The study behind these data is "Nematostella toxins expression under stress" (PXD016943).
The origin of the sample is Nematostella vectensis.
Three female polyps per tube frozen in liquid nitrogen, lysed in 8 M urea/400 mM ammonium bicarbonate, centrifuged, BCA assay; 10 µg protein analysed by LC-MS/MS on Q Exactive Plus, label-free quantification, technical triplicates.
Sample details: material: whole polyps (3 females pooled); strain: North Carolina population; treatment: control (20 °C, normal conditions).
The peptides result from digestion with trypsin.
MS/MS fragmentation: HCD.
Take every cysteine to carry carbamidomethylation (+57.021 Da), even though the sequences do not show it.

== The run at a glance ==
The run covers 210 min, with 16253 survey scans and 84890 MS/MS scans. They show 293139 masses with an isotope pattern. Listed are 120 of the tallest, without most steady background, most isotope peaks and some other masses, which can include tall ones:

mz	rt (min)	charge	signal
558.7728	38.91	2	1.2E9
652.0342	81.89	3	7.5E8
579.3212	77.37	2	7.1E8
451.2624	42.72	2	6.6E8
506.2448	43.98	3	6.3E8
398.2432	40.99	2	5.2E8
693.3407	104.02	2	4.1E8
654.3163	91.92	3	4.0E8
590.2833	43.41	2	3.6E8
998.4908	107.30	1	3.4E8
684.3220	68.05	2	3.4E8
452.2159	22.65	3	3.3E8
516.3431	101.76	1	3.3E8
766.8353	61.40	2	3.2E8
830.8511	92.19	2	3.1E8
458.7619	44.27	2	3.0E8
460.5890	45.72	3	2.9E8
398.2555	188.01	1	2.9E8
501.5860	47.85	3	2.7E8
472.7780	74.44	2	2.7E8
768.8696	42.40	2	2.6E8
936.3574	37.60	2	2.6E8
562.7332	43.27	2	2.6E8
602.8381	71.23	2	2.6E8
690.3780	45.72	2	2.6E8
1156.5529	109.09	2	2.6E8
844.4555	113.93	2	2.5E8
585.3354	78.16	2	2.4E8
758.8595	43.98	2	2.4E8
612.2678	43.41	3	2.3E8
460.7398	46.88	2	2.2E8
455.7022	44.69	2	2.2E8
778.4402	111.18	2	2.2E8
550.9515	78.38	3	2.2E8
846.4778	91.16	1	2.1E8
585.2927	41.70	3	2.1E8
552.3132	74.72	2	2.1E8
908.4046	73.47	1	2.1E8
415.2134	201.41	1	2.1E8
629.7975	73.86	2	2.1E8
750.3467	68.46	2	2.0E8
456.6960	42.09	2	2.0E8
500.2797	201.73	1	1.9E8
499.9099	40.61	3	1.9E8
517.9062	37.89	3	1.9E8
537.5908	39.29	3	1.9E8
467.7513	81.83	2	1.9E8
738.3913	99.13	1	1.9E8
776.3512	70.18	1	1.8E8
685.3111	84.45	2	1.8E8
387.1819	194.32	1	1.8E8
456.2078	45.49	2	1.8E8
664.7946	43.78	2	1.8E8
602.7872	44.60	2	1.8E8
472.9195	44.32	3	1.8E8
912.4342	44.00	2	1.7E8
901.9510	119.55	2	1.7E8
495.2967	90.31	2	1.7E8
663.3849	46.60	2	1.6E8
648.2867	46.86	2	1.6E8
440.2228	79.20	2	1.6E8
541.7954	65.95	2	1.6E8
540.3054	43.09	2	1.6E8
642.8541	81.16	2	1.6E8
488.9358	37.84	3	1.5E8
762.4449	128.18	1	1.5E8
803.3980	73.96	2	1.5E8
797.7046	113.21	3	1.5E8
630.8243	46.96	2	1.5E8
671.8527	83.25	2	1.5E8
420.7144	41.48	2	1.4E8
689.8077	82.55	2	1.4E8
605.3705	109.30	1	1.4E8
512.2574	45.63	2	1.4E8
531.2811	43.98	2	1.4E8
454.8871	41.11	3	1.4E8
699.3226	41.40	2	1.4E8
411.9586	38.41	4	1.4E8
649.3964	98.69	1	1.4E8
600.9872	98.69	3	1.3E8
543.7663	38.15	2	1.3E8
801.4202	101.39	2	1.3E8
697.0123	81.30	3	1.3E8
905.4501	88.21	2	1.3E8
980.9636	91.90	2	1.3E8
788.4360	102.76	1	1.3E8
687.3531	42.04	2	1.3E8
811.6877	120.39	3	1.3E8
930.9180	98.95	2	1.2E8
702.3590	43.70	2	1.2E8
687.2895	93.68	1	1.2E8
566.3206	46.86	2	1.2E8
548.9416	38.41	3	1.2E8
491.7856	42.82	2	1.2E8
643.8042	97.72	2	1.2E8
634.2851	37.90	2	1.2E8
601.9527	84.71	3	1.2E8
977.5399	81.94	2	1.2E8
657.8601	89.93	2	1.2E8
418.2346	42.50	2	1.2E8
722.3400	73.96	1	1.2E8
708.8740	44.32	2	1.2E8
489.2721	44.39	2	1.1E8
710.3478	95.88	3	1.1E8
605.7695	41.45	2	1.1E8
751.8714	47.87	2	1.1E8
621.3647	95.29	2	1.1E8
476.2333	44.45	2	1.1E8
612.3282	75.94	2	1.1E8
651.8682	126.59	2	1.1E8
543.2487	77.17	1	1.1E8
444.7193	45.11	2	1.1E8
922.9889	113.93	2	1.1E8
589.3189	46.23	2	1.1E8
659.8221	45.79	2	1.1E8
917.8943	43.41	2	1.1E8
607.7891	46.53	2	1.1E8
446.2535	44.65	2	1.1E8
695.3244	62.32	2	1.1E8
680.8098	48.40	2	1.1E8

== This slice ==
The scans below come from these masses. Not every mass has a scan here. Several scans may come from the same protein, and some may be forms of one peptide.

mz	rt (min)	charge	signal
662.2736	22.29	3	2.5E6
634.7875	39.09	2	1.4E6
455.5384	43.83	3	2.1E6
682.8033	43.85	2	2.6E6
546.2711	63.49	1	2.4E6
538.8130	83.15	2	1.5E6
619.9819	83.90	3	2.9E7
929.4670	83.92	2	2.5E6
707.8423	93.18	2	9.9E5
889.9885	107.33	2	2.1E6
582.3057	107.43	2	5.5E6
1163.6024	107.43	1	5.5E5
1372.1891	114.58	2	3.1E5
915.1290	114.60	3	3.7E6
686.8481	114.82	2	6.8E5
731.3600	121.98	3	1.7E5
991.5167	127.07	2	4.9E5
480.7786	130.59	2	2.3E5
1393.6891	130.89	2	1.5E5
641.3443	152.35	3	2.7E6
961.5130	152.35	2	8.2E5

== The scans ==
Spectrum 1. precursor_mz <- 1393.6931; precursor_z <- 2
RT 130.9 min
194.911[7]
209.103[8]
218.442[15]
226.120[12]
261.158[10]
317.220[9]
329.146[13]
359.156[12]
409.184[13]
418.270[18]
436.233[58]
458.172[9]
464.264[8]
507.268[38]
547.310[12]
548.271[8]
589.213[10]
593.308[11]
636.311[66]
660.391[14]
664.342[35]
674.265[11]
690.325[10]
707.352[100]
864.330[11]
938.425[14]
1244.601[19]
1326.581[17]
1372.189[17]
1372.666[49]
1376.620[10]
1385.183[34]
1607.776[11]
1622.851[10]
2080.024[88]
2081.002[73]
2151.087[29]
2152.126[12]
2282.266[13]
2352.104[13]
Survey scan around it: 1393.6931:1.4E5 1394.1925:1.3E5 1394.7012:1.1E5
What each peak is: y3 +GIK (317.220), y4 +T (418.270), y5 +E (547.310), y6 +L (660.391), y14 (1607.776), y18 (2080.024), y19 +A (2151.087), y22^2+ +HAE (1244.601), b4 (436.233), b5 +A (507.268), b6 +E (636.311), b7 +A (707.352), b21-NH3 (2352.104), prec-NH3^2+ (1385.183), int HA (209.103), int TEQ (359.156), int HAEA (409.184)
Proposed peptides:
1. (+43.01)-AAIHAEAPEFVEMSTEQEILETGIK | tentative, 40%

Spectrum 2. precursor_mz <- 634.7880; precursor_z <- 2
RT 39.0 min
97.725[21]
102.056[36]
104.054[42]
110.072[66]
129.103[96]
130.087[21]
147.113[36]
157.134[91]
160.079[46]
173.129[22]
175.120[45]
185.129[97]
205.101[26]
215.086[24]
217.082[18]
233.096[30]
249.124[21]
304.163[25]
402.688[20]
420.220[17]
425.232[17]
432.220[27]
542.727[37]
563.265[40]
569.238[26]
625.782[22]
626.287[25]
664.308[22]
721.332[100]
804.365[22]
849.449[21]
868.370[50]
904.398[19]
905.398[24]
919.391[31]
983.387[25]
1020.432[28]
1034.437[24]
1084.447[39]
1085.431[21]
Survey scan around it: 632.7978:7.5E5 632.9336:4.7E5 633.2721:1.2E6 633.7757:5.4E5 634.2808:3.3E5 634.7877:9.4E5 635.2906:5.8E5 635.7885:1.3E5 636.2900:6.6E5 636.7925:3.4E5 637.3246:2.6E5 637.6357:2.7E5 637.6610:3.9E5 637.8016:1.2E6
What each peak is: y1 +R (175.120), y2 +E (304.163), y3 +Q (432.220), y4 +M (563.265), y5 +T (664.308), y6 +G (721.332), y7 +M(+15.99) (868.370), y8 +D (983.387), y9 +T (1084.447), y9^2+ (542.727), b2 +LA (185.129), y7-CH4SO (804.365), y10-H2O^2+ (569.238), a2 (157.134), prec-H2O^2+ (625.782), int TM-CO (205.101), int TM-H2O (215.086), int TD (217.082), int TM (233.096), imm E (102.056), imm M (104.054), prec-H2O^2+ isotope (626.287)
Proposed peptides:
1. LATDM(+15.99)GTMQER | firm, 99%

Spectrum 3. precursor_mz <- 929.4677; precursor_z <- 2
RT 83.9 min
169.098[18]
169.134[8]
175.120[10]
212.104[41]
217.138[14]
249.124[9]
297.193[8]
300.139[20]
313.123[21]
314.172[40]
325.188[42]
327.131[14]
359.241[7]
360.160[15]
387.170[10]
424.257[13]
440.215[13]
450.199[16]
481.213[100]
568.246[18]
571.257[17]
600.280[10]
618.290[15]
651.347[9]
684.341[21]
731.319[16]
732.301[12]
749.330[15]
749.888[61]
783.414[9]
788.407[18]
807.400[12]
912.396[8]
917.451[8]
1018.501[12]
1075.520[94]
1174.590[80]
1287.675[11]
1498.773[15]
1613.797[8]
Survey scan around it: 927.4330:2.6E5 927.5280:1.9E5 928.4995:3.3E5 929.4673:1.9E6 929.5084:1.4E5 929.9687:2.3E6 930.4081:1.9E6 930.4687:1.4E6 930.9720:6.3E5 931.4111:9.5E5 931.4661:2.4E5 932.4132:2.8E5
What each peak is: y1 +R (175.120), y3 +IA (359.241), y5 +YE (651.347), y6 +H (788.407), y7 +E (917.451), y8 +T (1018.501), y9 +G (1075.520), y10 +V (1174.590), y11 +I (1287.675), y13 +PN (1498.773), y13^2+ (749.888), y14 +D (1613.797), y14^2+ (807.400), b3 +IMD (360.160), b5 +PN (571.257), b6 +I (684.341), b7 +V (783.414), a2 (217.138), int PN (212.104), int EIA (314.172), int PNI (325.188), int DPN (327.131), int PNIV (424.257), int DPNI (440.215)
Proposed peptides:
1. IMDPNIVGTEHYEIAR | firm, 99%

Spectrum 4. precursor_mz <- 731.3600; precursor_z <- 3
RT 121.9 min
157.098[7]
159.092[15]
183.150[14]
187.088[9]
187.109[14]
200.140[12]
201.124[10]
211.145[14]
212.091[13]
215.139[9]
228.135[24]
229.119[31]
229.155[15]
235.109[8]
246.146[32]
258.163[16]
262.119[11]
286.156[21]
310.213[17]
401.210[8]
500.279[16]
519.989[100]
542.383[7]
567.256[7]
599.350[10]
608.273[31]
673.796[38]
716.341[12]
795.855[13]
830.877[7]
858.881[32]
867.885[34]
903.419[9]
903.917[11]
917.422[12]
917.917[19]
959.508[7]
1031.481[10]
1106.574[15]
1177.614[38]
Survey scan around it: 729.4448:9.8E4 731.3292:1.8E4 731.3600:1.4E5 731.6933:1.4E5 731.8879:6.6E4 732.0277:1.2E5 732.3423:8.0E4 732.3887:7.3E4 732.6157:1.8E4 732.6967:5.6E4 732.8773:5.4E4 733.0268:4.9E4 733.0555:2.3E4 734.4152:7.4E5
What each peak is: y2 +NL (246.146), y10 (1106.574), y16^2+ (903.419), b10^2+ (608.273), b11^2+ +M (673.796), b13^2+ +IM (795.855), b15^2+ +SG (867.885), b16^2+ +V (917.422), y2-H2O (228.135), y2-NH3 (229.119), y9-H2O (959.508), b15-H2O^2+ (858.881), y16^2+ isotope (903.917), b16^2+ isotope (917.917)
Proposed peptides:
1. TREGNDLYHEMIMSGVINL | good, 90%

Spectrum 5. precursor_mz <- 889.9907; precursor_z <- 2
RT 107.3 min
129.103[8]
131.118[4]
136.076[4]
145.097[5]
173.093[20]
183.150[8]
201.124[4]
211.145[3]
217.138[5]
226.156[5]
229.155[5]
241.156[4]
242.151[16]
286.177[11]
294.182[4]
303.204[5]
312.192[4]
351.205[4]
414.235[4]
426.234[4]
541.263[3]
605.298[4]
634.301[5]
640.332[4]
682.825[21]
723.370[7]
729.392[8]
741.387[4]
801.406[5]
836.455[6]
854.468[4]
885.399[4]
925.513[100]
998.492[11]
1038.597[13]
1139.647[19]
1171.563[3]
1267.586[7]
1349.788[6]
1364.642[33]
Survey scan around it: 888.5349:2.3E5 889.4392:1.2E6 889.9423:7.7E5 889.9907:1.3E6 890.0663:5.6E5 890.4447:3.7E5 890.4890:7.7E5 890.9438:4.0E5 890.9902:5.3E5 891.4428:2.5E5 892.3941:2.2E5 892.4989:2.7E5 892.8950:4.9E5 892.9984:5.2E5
What each peak is: y7 (729.392), y9 +PV (925.513), y10 +I (1038.597), y11 +T (1139.647), y13 +PI (1349.788), b7 (640.332), b8 +T (741.387), b9 +I (854.468), b8-H2O (723.370), b9-H2O (836.455), int PI-CO (183.150), int PI (211.145), int PIT-H2O (294.182), int PIT (312.192), int PVGP (351.205)
Proposed peptides:
1. VDTGGPITIPVGPETLGR | good, 90%

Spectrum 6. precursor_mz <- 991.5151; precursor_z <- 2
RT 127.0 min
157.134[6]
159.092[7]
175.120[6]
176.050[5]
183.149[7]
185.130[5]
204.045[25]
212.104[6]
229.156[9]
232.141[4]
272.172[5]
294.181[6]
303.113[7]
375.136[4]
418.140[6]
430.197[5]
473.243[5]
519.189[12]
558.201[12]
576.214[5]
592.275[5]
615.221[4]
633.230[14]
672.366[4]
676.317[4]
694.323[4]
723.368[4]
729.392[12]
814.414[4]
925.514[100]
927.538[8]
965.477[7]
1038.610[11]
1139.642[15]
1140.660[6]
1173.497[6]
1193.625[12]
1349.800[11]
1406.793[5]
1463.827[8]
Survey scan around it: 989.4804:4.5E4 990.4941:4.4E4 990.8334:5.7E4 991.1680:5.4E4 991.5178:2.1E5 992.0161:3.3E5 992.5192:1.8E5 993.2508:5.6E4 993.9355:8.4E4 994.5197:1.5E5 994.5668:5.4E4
Compared with scan 5, this peptide measures about 203.05 Da heavier. Recurring here: scan 5's y7, y9 and y11.
What each peak is: y1 +R (175.120), y2 +G (232.141), y6 (672.366), y7 +G (729.392), y9 +PV (925.514), y11 +TI (1139.642), y14 +GPI (1406.793), y15 +G (1463.827), b1 +(+43.01)-C (204.045), b2 +V (303.113), b3 +D (418.140), b4 +T (519.189), b5 +G (576.214), b6 +G (633.230), b5-H2O (558.201), b6-H2O (615.221), a1 (176.050), int GGP (212.104)
Proposed peptides:
1. (+43.01)-CVDTGGPITIPVGPETLGR | good, 90%

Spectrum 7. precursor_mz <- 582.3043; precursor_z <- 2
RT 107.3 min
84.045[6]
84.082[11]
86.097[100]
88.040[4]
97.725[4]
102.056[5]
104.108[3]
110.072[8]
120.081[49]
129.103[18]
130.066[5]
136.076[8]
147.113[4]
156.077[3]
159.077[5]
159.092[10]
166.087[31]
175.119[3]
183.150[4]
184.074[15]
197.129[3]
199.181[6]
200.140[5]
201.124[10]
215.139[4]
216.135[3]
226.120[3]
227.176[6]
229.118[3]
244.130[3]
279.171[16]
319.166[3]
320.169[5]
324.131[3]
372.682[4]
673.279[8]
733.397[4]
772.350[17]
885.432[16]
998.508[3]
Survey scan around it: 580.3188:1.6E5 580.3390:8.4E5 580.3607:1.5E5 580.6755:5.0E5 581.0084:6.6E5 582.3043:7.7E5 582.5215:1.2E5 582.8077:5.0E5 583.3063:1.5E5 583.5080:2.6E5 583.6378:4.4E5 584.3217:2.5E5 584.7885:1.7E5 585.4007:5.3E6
What each peak is: y1 +F (166.087), y2 +L (279.171), b2 +DK (244.130), b6 (673.279), b7 +V (772.350), b8 +L (885.432), b2-H2O (226.120), a1 (88.040), a2 (216.135), int LL-CO (199.181), int LL (227.176), imm E-H2O (84.045), imm K-NH3 (84.082), imm L/I (86.097), imm E (102.056), imm F (120.081)
Proposed peptides:
1. DKEGQDVLLF | firm, 99%

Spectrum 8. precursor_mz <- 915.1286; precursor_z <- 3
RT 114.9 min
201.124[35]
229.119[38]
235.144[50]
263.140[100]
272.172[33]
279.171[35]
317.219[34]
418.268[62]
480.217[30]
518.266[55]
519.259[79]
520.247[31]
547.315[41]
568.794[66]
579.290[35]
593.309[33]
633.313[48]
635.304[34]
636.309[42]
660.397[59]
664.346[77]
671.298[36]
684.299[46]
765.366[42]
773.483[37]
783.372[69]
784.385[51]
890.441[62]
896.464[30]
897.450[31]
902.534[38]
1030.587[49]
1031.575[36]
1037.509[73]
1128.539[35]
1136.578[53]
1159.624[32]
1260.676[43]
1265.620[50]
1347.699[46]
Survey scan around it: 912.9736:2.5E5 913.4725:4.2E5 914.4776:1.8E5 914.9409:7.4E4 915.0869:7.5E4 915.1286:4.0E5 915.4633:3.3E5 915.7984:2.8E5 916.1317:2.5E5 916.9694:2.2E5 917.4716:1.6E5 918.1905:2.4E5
What each peak is: y3 +GIK (317.219), y4 +T (418.268), y5 +E (547.315), y6 +L (660.397), y7 +I (773.483), y8 +E (902.534), y9 +Q (1030.587), y10 +E (1159.624), y11 +T (1260.676), y12 +S (1347.699), b6 (593.309), b7 +A (664.346), b9 +PE (890.441), b10 +F (1037.509), b10^2+ (519.259), b11 +V (1136.578), b11^2+ (568.794), b12 +E (1265.620), b12^2+ (633.313), y4-NH3^2+ (201.124), int VE (229.119)
Proposed peptides:
1. AAIHAEAPEFVEMSTEQEILETGIK | firm, 99%

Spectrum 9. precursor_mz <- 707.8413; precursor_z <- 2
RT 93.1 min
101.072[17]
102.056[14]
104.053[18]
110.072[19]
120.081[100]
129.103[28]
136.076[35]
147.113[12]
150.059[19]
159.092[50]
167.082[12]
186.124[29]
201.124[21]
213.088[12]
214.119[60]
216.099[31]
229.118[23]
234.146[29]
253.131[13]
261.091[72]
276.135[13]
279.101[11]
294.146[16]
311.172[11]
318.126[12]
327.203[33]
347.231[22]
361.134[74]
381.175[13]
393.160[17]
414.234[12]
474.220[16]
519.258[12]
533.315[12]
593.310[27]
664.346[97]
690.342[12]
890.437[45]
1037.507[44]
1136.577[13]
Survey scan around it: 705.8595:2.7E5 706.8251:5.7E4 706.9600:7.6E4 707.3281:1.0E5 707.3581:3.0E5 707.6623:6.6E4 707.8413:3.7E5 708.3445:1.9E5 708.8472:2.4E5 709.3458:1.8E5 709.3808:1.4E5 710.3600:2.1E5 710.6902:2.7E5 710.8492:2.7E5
Relative to scan 8, the neutral mass is about 1328.70 Da lighter. Shared peaks include scan 8's b6, b7, b9, b10, b10^2+ and b11.
What each peak is: y1 +M (150.059), y2 +E (279.101), b6 (593.310), b7 +A (664.346), b9 +PE (890.437), b10 +F (1037.507), b10^2+ (519.258), b11 +V (1136.577), y2-H2O (261.091), int VE-CO (201.124), int VE (229.118), imm E (102.056), imm M (104.053), imm H (110.072), imm F (120.081)
Proposed peptides:
1. AAIHAEAPEFVEM | firm, 99%

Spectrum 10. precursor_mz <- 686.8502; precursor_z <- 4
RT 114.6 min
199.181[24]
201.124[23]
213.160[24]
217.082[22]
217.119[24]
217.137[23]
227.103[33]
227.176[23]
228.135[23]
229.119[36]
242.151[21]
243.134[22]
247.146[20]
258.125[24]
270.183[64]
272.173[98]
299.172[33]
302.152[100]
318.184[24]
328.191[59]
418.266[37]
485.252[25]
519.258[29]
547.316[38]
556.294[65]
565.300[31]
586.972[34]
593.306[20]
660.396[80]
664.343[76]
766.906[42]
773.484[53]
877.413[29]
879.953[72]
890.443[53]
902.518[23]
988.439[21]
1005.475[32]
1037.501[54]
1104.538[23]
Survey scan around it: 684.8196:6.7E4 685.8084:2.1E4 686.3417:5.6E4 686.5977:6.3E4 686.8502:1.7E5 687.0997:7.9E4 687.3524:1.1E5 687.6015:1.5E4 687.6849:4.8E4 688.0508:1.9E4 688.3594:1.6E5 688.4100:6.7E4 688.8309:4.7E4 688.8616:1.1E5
What each peak is: y4 (418.266), y5 +E (547.316), y6 +L (660.396), y7 +I (773.484), y8 +E (902.518), b6 (593.306), b7 +A (664.343), b9 +PE (890.443), b10 +F (1037.501), b10^2+ (519.258), y4-NH3^2+ (201.124)
Proposed peptides:
1. AAIHAEAPEFVEMSTEQEILETGIK via the M+1 peak | good, 90%

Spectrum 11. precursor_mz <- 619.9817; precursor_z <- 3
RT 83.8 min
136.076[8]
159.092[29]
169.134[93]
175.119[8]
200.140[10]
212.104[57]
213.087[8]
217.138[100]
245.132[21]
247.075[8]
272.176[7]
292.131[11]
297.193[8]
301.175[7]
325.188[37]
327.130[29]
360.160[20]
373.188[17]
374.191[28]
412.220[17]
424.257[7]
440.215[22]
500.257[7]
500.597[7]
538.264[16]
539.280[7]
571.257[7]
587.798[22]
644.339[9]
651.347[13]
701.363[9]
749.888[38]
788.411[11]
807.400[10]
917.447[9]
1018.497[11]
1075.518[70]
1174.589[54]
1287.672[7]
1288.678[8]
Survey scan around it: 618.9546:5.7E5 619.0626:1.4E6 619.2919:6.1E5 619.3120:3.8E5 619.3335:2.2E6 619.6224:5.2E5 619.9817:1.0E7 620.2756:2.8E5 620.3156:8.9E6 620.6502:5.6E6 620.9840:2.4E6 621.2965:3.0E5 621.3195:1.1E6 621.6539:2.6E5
The same neutral mass as scan 3, at another charge and at about the same time. Shared peaks include that scan's y6, y7, y8, y9, y10, y11, y13^2+ and y14^2+.
What each peak is: y1 +R (175.119), y5 (651.347), y6 +H (788.411), y7 +E (917.447), y8 +T (1018.497), y9 +G (1075.518), y9^2+ (538.264), y10 +V (1174.589), y10^2+ (587.798), y11 +I (1287.672), y11^2+ (644.339), y12^2+ +N (701.363), y13^2+ +P (749.888), y13^3+ (500.257), y14^2+ +D (807.400), b2 +IM (245.132), b3 +D (360.160), b5 +PN (571.257), a2 (217.138), int PN (212.104), int DP (213.087), int MD (247.075), int PNI (325.188), int DPN (327.130), int PNIV (424.257), int DPNI (440.215), imm Y (136.076), y11 isotope (1288.678)
Proposed peptides:
1. IMDPNIVGTEHYEIAR | firm, 99%

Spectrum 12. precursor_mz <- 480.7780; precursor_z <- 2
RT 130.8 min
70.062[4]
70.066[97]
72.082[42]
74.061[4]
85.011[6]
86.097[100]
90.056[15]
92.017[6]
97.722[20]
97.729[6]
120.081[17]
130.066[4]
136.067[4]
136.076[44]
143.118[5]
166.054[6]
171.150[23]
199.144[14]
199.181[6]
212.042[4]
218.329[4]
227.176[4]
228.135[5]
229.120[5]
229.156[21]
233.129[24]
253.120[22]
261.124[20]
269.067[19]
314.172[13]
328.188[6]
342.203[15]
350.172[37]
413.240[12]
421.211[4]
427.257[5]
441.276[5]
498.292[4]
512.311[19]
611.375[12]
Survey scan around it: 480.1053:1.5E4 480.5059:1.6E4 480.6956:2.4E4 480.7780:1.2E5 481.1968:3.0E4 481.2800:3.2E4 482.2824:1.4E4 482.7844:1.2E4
What each peak is: y1 +A (90.056), y2 +Y (253.120), y3 +P (350.172), y4 +A (421.211), b2 +VV (199.144), b3 +D (314.172), b4 +L (427.257), b6 +LA (611.375), a2 (171.150), int LL-CO (199.181), int LL (227.176), int DL (229.120), int PY-CO (233.129), int PY (261.124), int VDL (328.188), int DLL (342.203), int DLLA (413.240), int VDLL (441.276), imm P (70.066), imm V (72.082), imm L/I (86.097), imm Y (136.076)
Proposed peptides:
1. VVDLLAPYA | firm, 99%

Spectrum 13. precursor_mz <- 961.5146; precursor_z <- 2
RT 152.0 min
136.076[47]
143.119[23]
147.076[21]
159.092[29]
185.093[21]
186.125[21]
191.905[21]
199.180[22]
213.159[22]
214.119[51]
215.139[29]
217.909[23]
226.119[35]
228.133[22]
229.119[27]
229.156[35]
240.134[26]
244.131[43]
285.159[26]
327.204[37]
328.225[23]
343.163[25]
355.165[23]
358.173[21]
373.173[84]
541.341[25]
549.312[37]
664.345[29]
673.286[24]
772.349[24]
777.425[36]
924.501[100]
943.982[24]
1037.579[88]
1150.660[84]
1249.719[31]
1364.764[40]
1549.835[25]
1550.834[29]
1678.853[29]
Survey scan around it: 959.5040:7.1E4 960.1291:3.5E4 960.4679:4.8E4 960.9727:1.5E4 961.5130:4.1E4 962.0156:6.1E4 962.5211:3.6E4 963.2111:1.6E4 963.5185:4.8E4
Relative to scan 7, this peptide measures about 758.42 Da heavier. Recurring here: scan 7's b2, b6 and b7. Moved by the same mass: that scan's y1 to 924.501 (y7 here), y2 to 1037.579 (y8 here).
What each peak is: y4 (549.312), y5 +D (664.345), y6 +I (777.425), y7 +F (924.501), y8 +L (1037.579), y9 +L (1150.660), y10 +V (1249.719), y11 +D (1364.764), y13 +GQ (1549.835), y14 +E (1678.853), b2 +DK (244.131), b3 +E (373.173), b6 +GQD (673.286), b7 +V (772.349), b2-H2O (226.119), b3-H2O (355.165), int VL (213.159), int NI (228.133), int ID (229.119), int QDV (343.163), y13 isotope (1550.834)
Proposed peptides:
1. DKEGQDVLLFIDNIFR | firm, 99%

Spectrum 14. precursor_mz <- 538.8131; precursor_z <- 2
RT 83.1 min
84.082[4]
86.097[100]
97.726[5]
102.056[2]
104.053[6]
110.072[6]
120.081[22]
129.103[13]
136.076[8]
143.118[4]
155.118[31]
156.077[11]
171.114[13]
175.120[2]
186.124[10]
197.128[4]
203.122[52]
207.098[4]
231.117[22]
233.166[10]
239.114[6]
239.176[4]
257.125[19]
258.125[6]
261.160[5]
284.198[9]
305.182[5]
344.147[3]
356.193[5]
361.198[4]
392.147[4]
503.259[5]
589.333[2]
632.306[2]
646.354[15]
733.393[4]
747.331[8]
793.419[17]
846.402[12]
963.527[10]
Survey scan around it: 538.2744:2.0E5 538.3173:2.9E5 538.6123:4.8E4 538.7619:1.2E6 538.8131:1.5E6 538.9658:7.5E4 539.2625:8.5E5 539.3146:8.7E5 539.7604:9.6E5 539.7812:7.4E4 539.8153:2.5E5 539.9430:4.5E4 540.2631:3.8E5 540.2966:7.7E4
What each peak is: y3 +GKT (305.182), y7 (589.333), y8 +G (646.354), y9 +F (793.419), y11 +GL (963.527), b2 +IG (171.114), b3 +L (284.198), y1-H2O (102.056), a2 (143.118), int GK (186.124), int LF-CO (233.166), int LF (261.160), imm K-NH3 (84.082), imm L/I (86.097), imm F (120.081)
Proposed peptides:
1. IGLFGGAGVGKT | firm, 99%

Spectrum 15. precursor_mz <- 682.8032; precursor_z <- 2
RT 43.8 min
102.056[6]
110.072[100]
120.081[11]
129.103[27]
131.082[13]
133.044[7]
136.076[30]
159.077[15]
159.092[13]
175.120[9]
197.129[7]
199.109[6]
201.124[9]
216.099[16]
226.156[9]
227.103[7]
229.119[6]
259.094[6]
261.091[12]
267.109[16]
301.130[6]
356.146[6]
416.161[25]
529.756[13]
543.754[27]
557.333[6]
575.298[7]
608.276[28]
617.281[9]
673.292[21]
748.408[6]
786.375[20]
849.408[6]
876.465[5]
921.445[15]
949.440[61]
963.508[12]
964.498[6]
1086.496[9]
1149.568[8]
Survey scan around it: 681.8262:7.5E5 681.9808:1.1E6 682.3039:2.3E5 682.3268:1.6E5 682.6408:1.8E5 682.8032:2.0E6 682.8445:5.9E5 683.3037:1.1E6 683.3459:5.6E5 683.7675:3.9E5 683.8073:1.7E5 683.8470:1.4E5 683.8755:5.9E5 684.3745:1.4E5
What each peak is: y3 +HEM (416.161), b6 (673.292), b7 +L (786.375), b8 +Y (949.440), b9 +H (1086.496), b9^2+ (543.754), b10^2+ +E (608.276), y2-H2O (261.091), a8 (921.445), int DL-CO (201.124), int DL (229.119), int HE (267.109), int YH (301.130), imm E (102.056), imm H (110.072), imm Y (136.076)
Proposed peptides:
1. TREGNDLYHEM | firm, 99%

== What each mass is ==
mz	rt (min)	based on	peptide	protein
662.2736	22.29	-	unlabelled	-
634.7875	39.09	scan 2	LATDM(+15.99)GTMQER	ATP synthase subunit beta (A7SPP0)
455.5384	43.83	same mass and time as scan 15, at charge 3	TREGNDLYHEM	ATP synthase subunit beta (A7SPP0)
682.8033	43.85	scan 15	TREGNDLYHEM	ATP synthase subunit beta (A7SPP0)
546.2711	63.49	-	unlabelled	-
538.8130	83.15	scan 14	IGLFGGAGVGKT	ATP synthase subunit beta (A7SPP0)
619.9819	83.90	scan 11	IMDPNIVGTEHYEIAR	ATP synthase subunit beta (A7SPP0)
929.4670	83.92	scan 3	IMDPNIVGTEHYEIAR	ATP synthase subunit beta (A7SPP0)
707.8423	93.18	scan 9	AAIHAEAPEFVEM	ATP synthase subunit beta (A7SPP0)
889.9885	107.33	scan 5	VDTGGPITIPVGPETLGR	ATP synthase subunit beta (A7SPP0)
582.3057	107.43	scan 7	DKEGQDVLLF	ATP synthase subunit beta (A7SPP0)
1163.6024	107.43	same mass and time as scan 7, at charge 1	DKEGQDVLLF	ATP synthase subunit beta (A7SPP0)
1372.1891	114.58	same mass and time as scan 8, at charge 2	AAIHAEAPEFVEMSTEQEILETGIK	ATP synthase subunit beta (A7SPP0)
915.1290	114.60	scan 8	AAIHAEAPEFVEMSTEQEILETGIK	ATP synthase subunit beta (A7SPP0)
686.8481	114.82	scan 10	AAIHAEAPEFVEMSTEQEILETGIK via the M+1 peak	ATP synthase subunit beta (A7SPP0)
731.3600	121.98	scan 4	TREGNDLYHEMIMSGVINL	ATP synthase subunit beta (A7SPP0)
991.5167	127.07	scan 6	(+43.01)-CVDTGGPITIPVGPETLGR	ATP synthase subunit beta (A7SPP0)
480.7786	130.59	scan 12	VVDLLAPYA	ATP synthase subunit beta (A7SPP0)
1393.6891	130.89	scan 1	(+43.01)-AAIHAEAPEFVEMSTEQEILETGIK (only a guess)	ATP synthase subunit beta (A7SPP0), if the peptide is right
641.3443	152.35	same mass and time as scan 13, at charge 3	DKEGQDVLLFIDNIFR	ATP synthase subunit beta (A7SPP0)
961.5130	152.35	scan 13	DKEGQDVLLFIDNIFR	ATP synthase subunit beta (A7SPP0)

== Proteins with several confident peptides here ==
- Scans 2, 3, 4, 5, 6, 7, 8, 9, 10, 11, 12, 13, 14 and 15: 12 peptides of ATP synthase subunit beta (NEMVEDRAFT_v1g230667, A7SPP0). These scans cover residues 13-31, 52-85, 90-101, 128-146, 183-198, 223-233 and 295-310 of its 416 residues. Scan 1 may belong here too.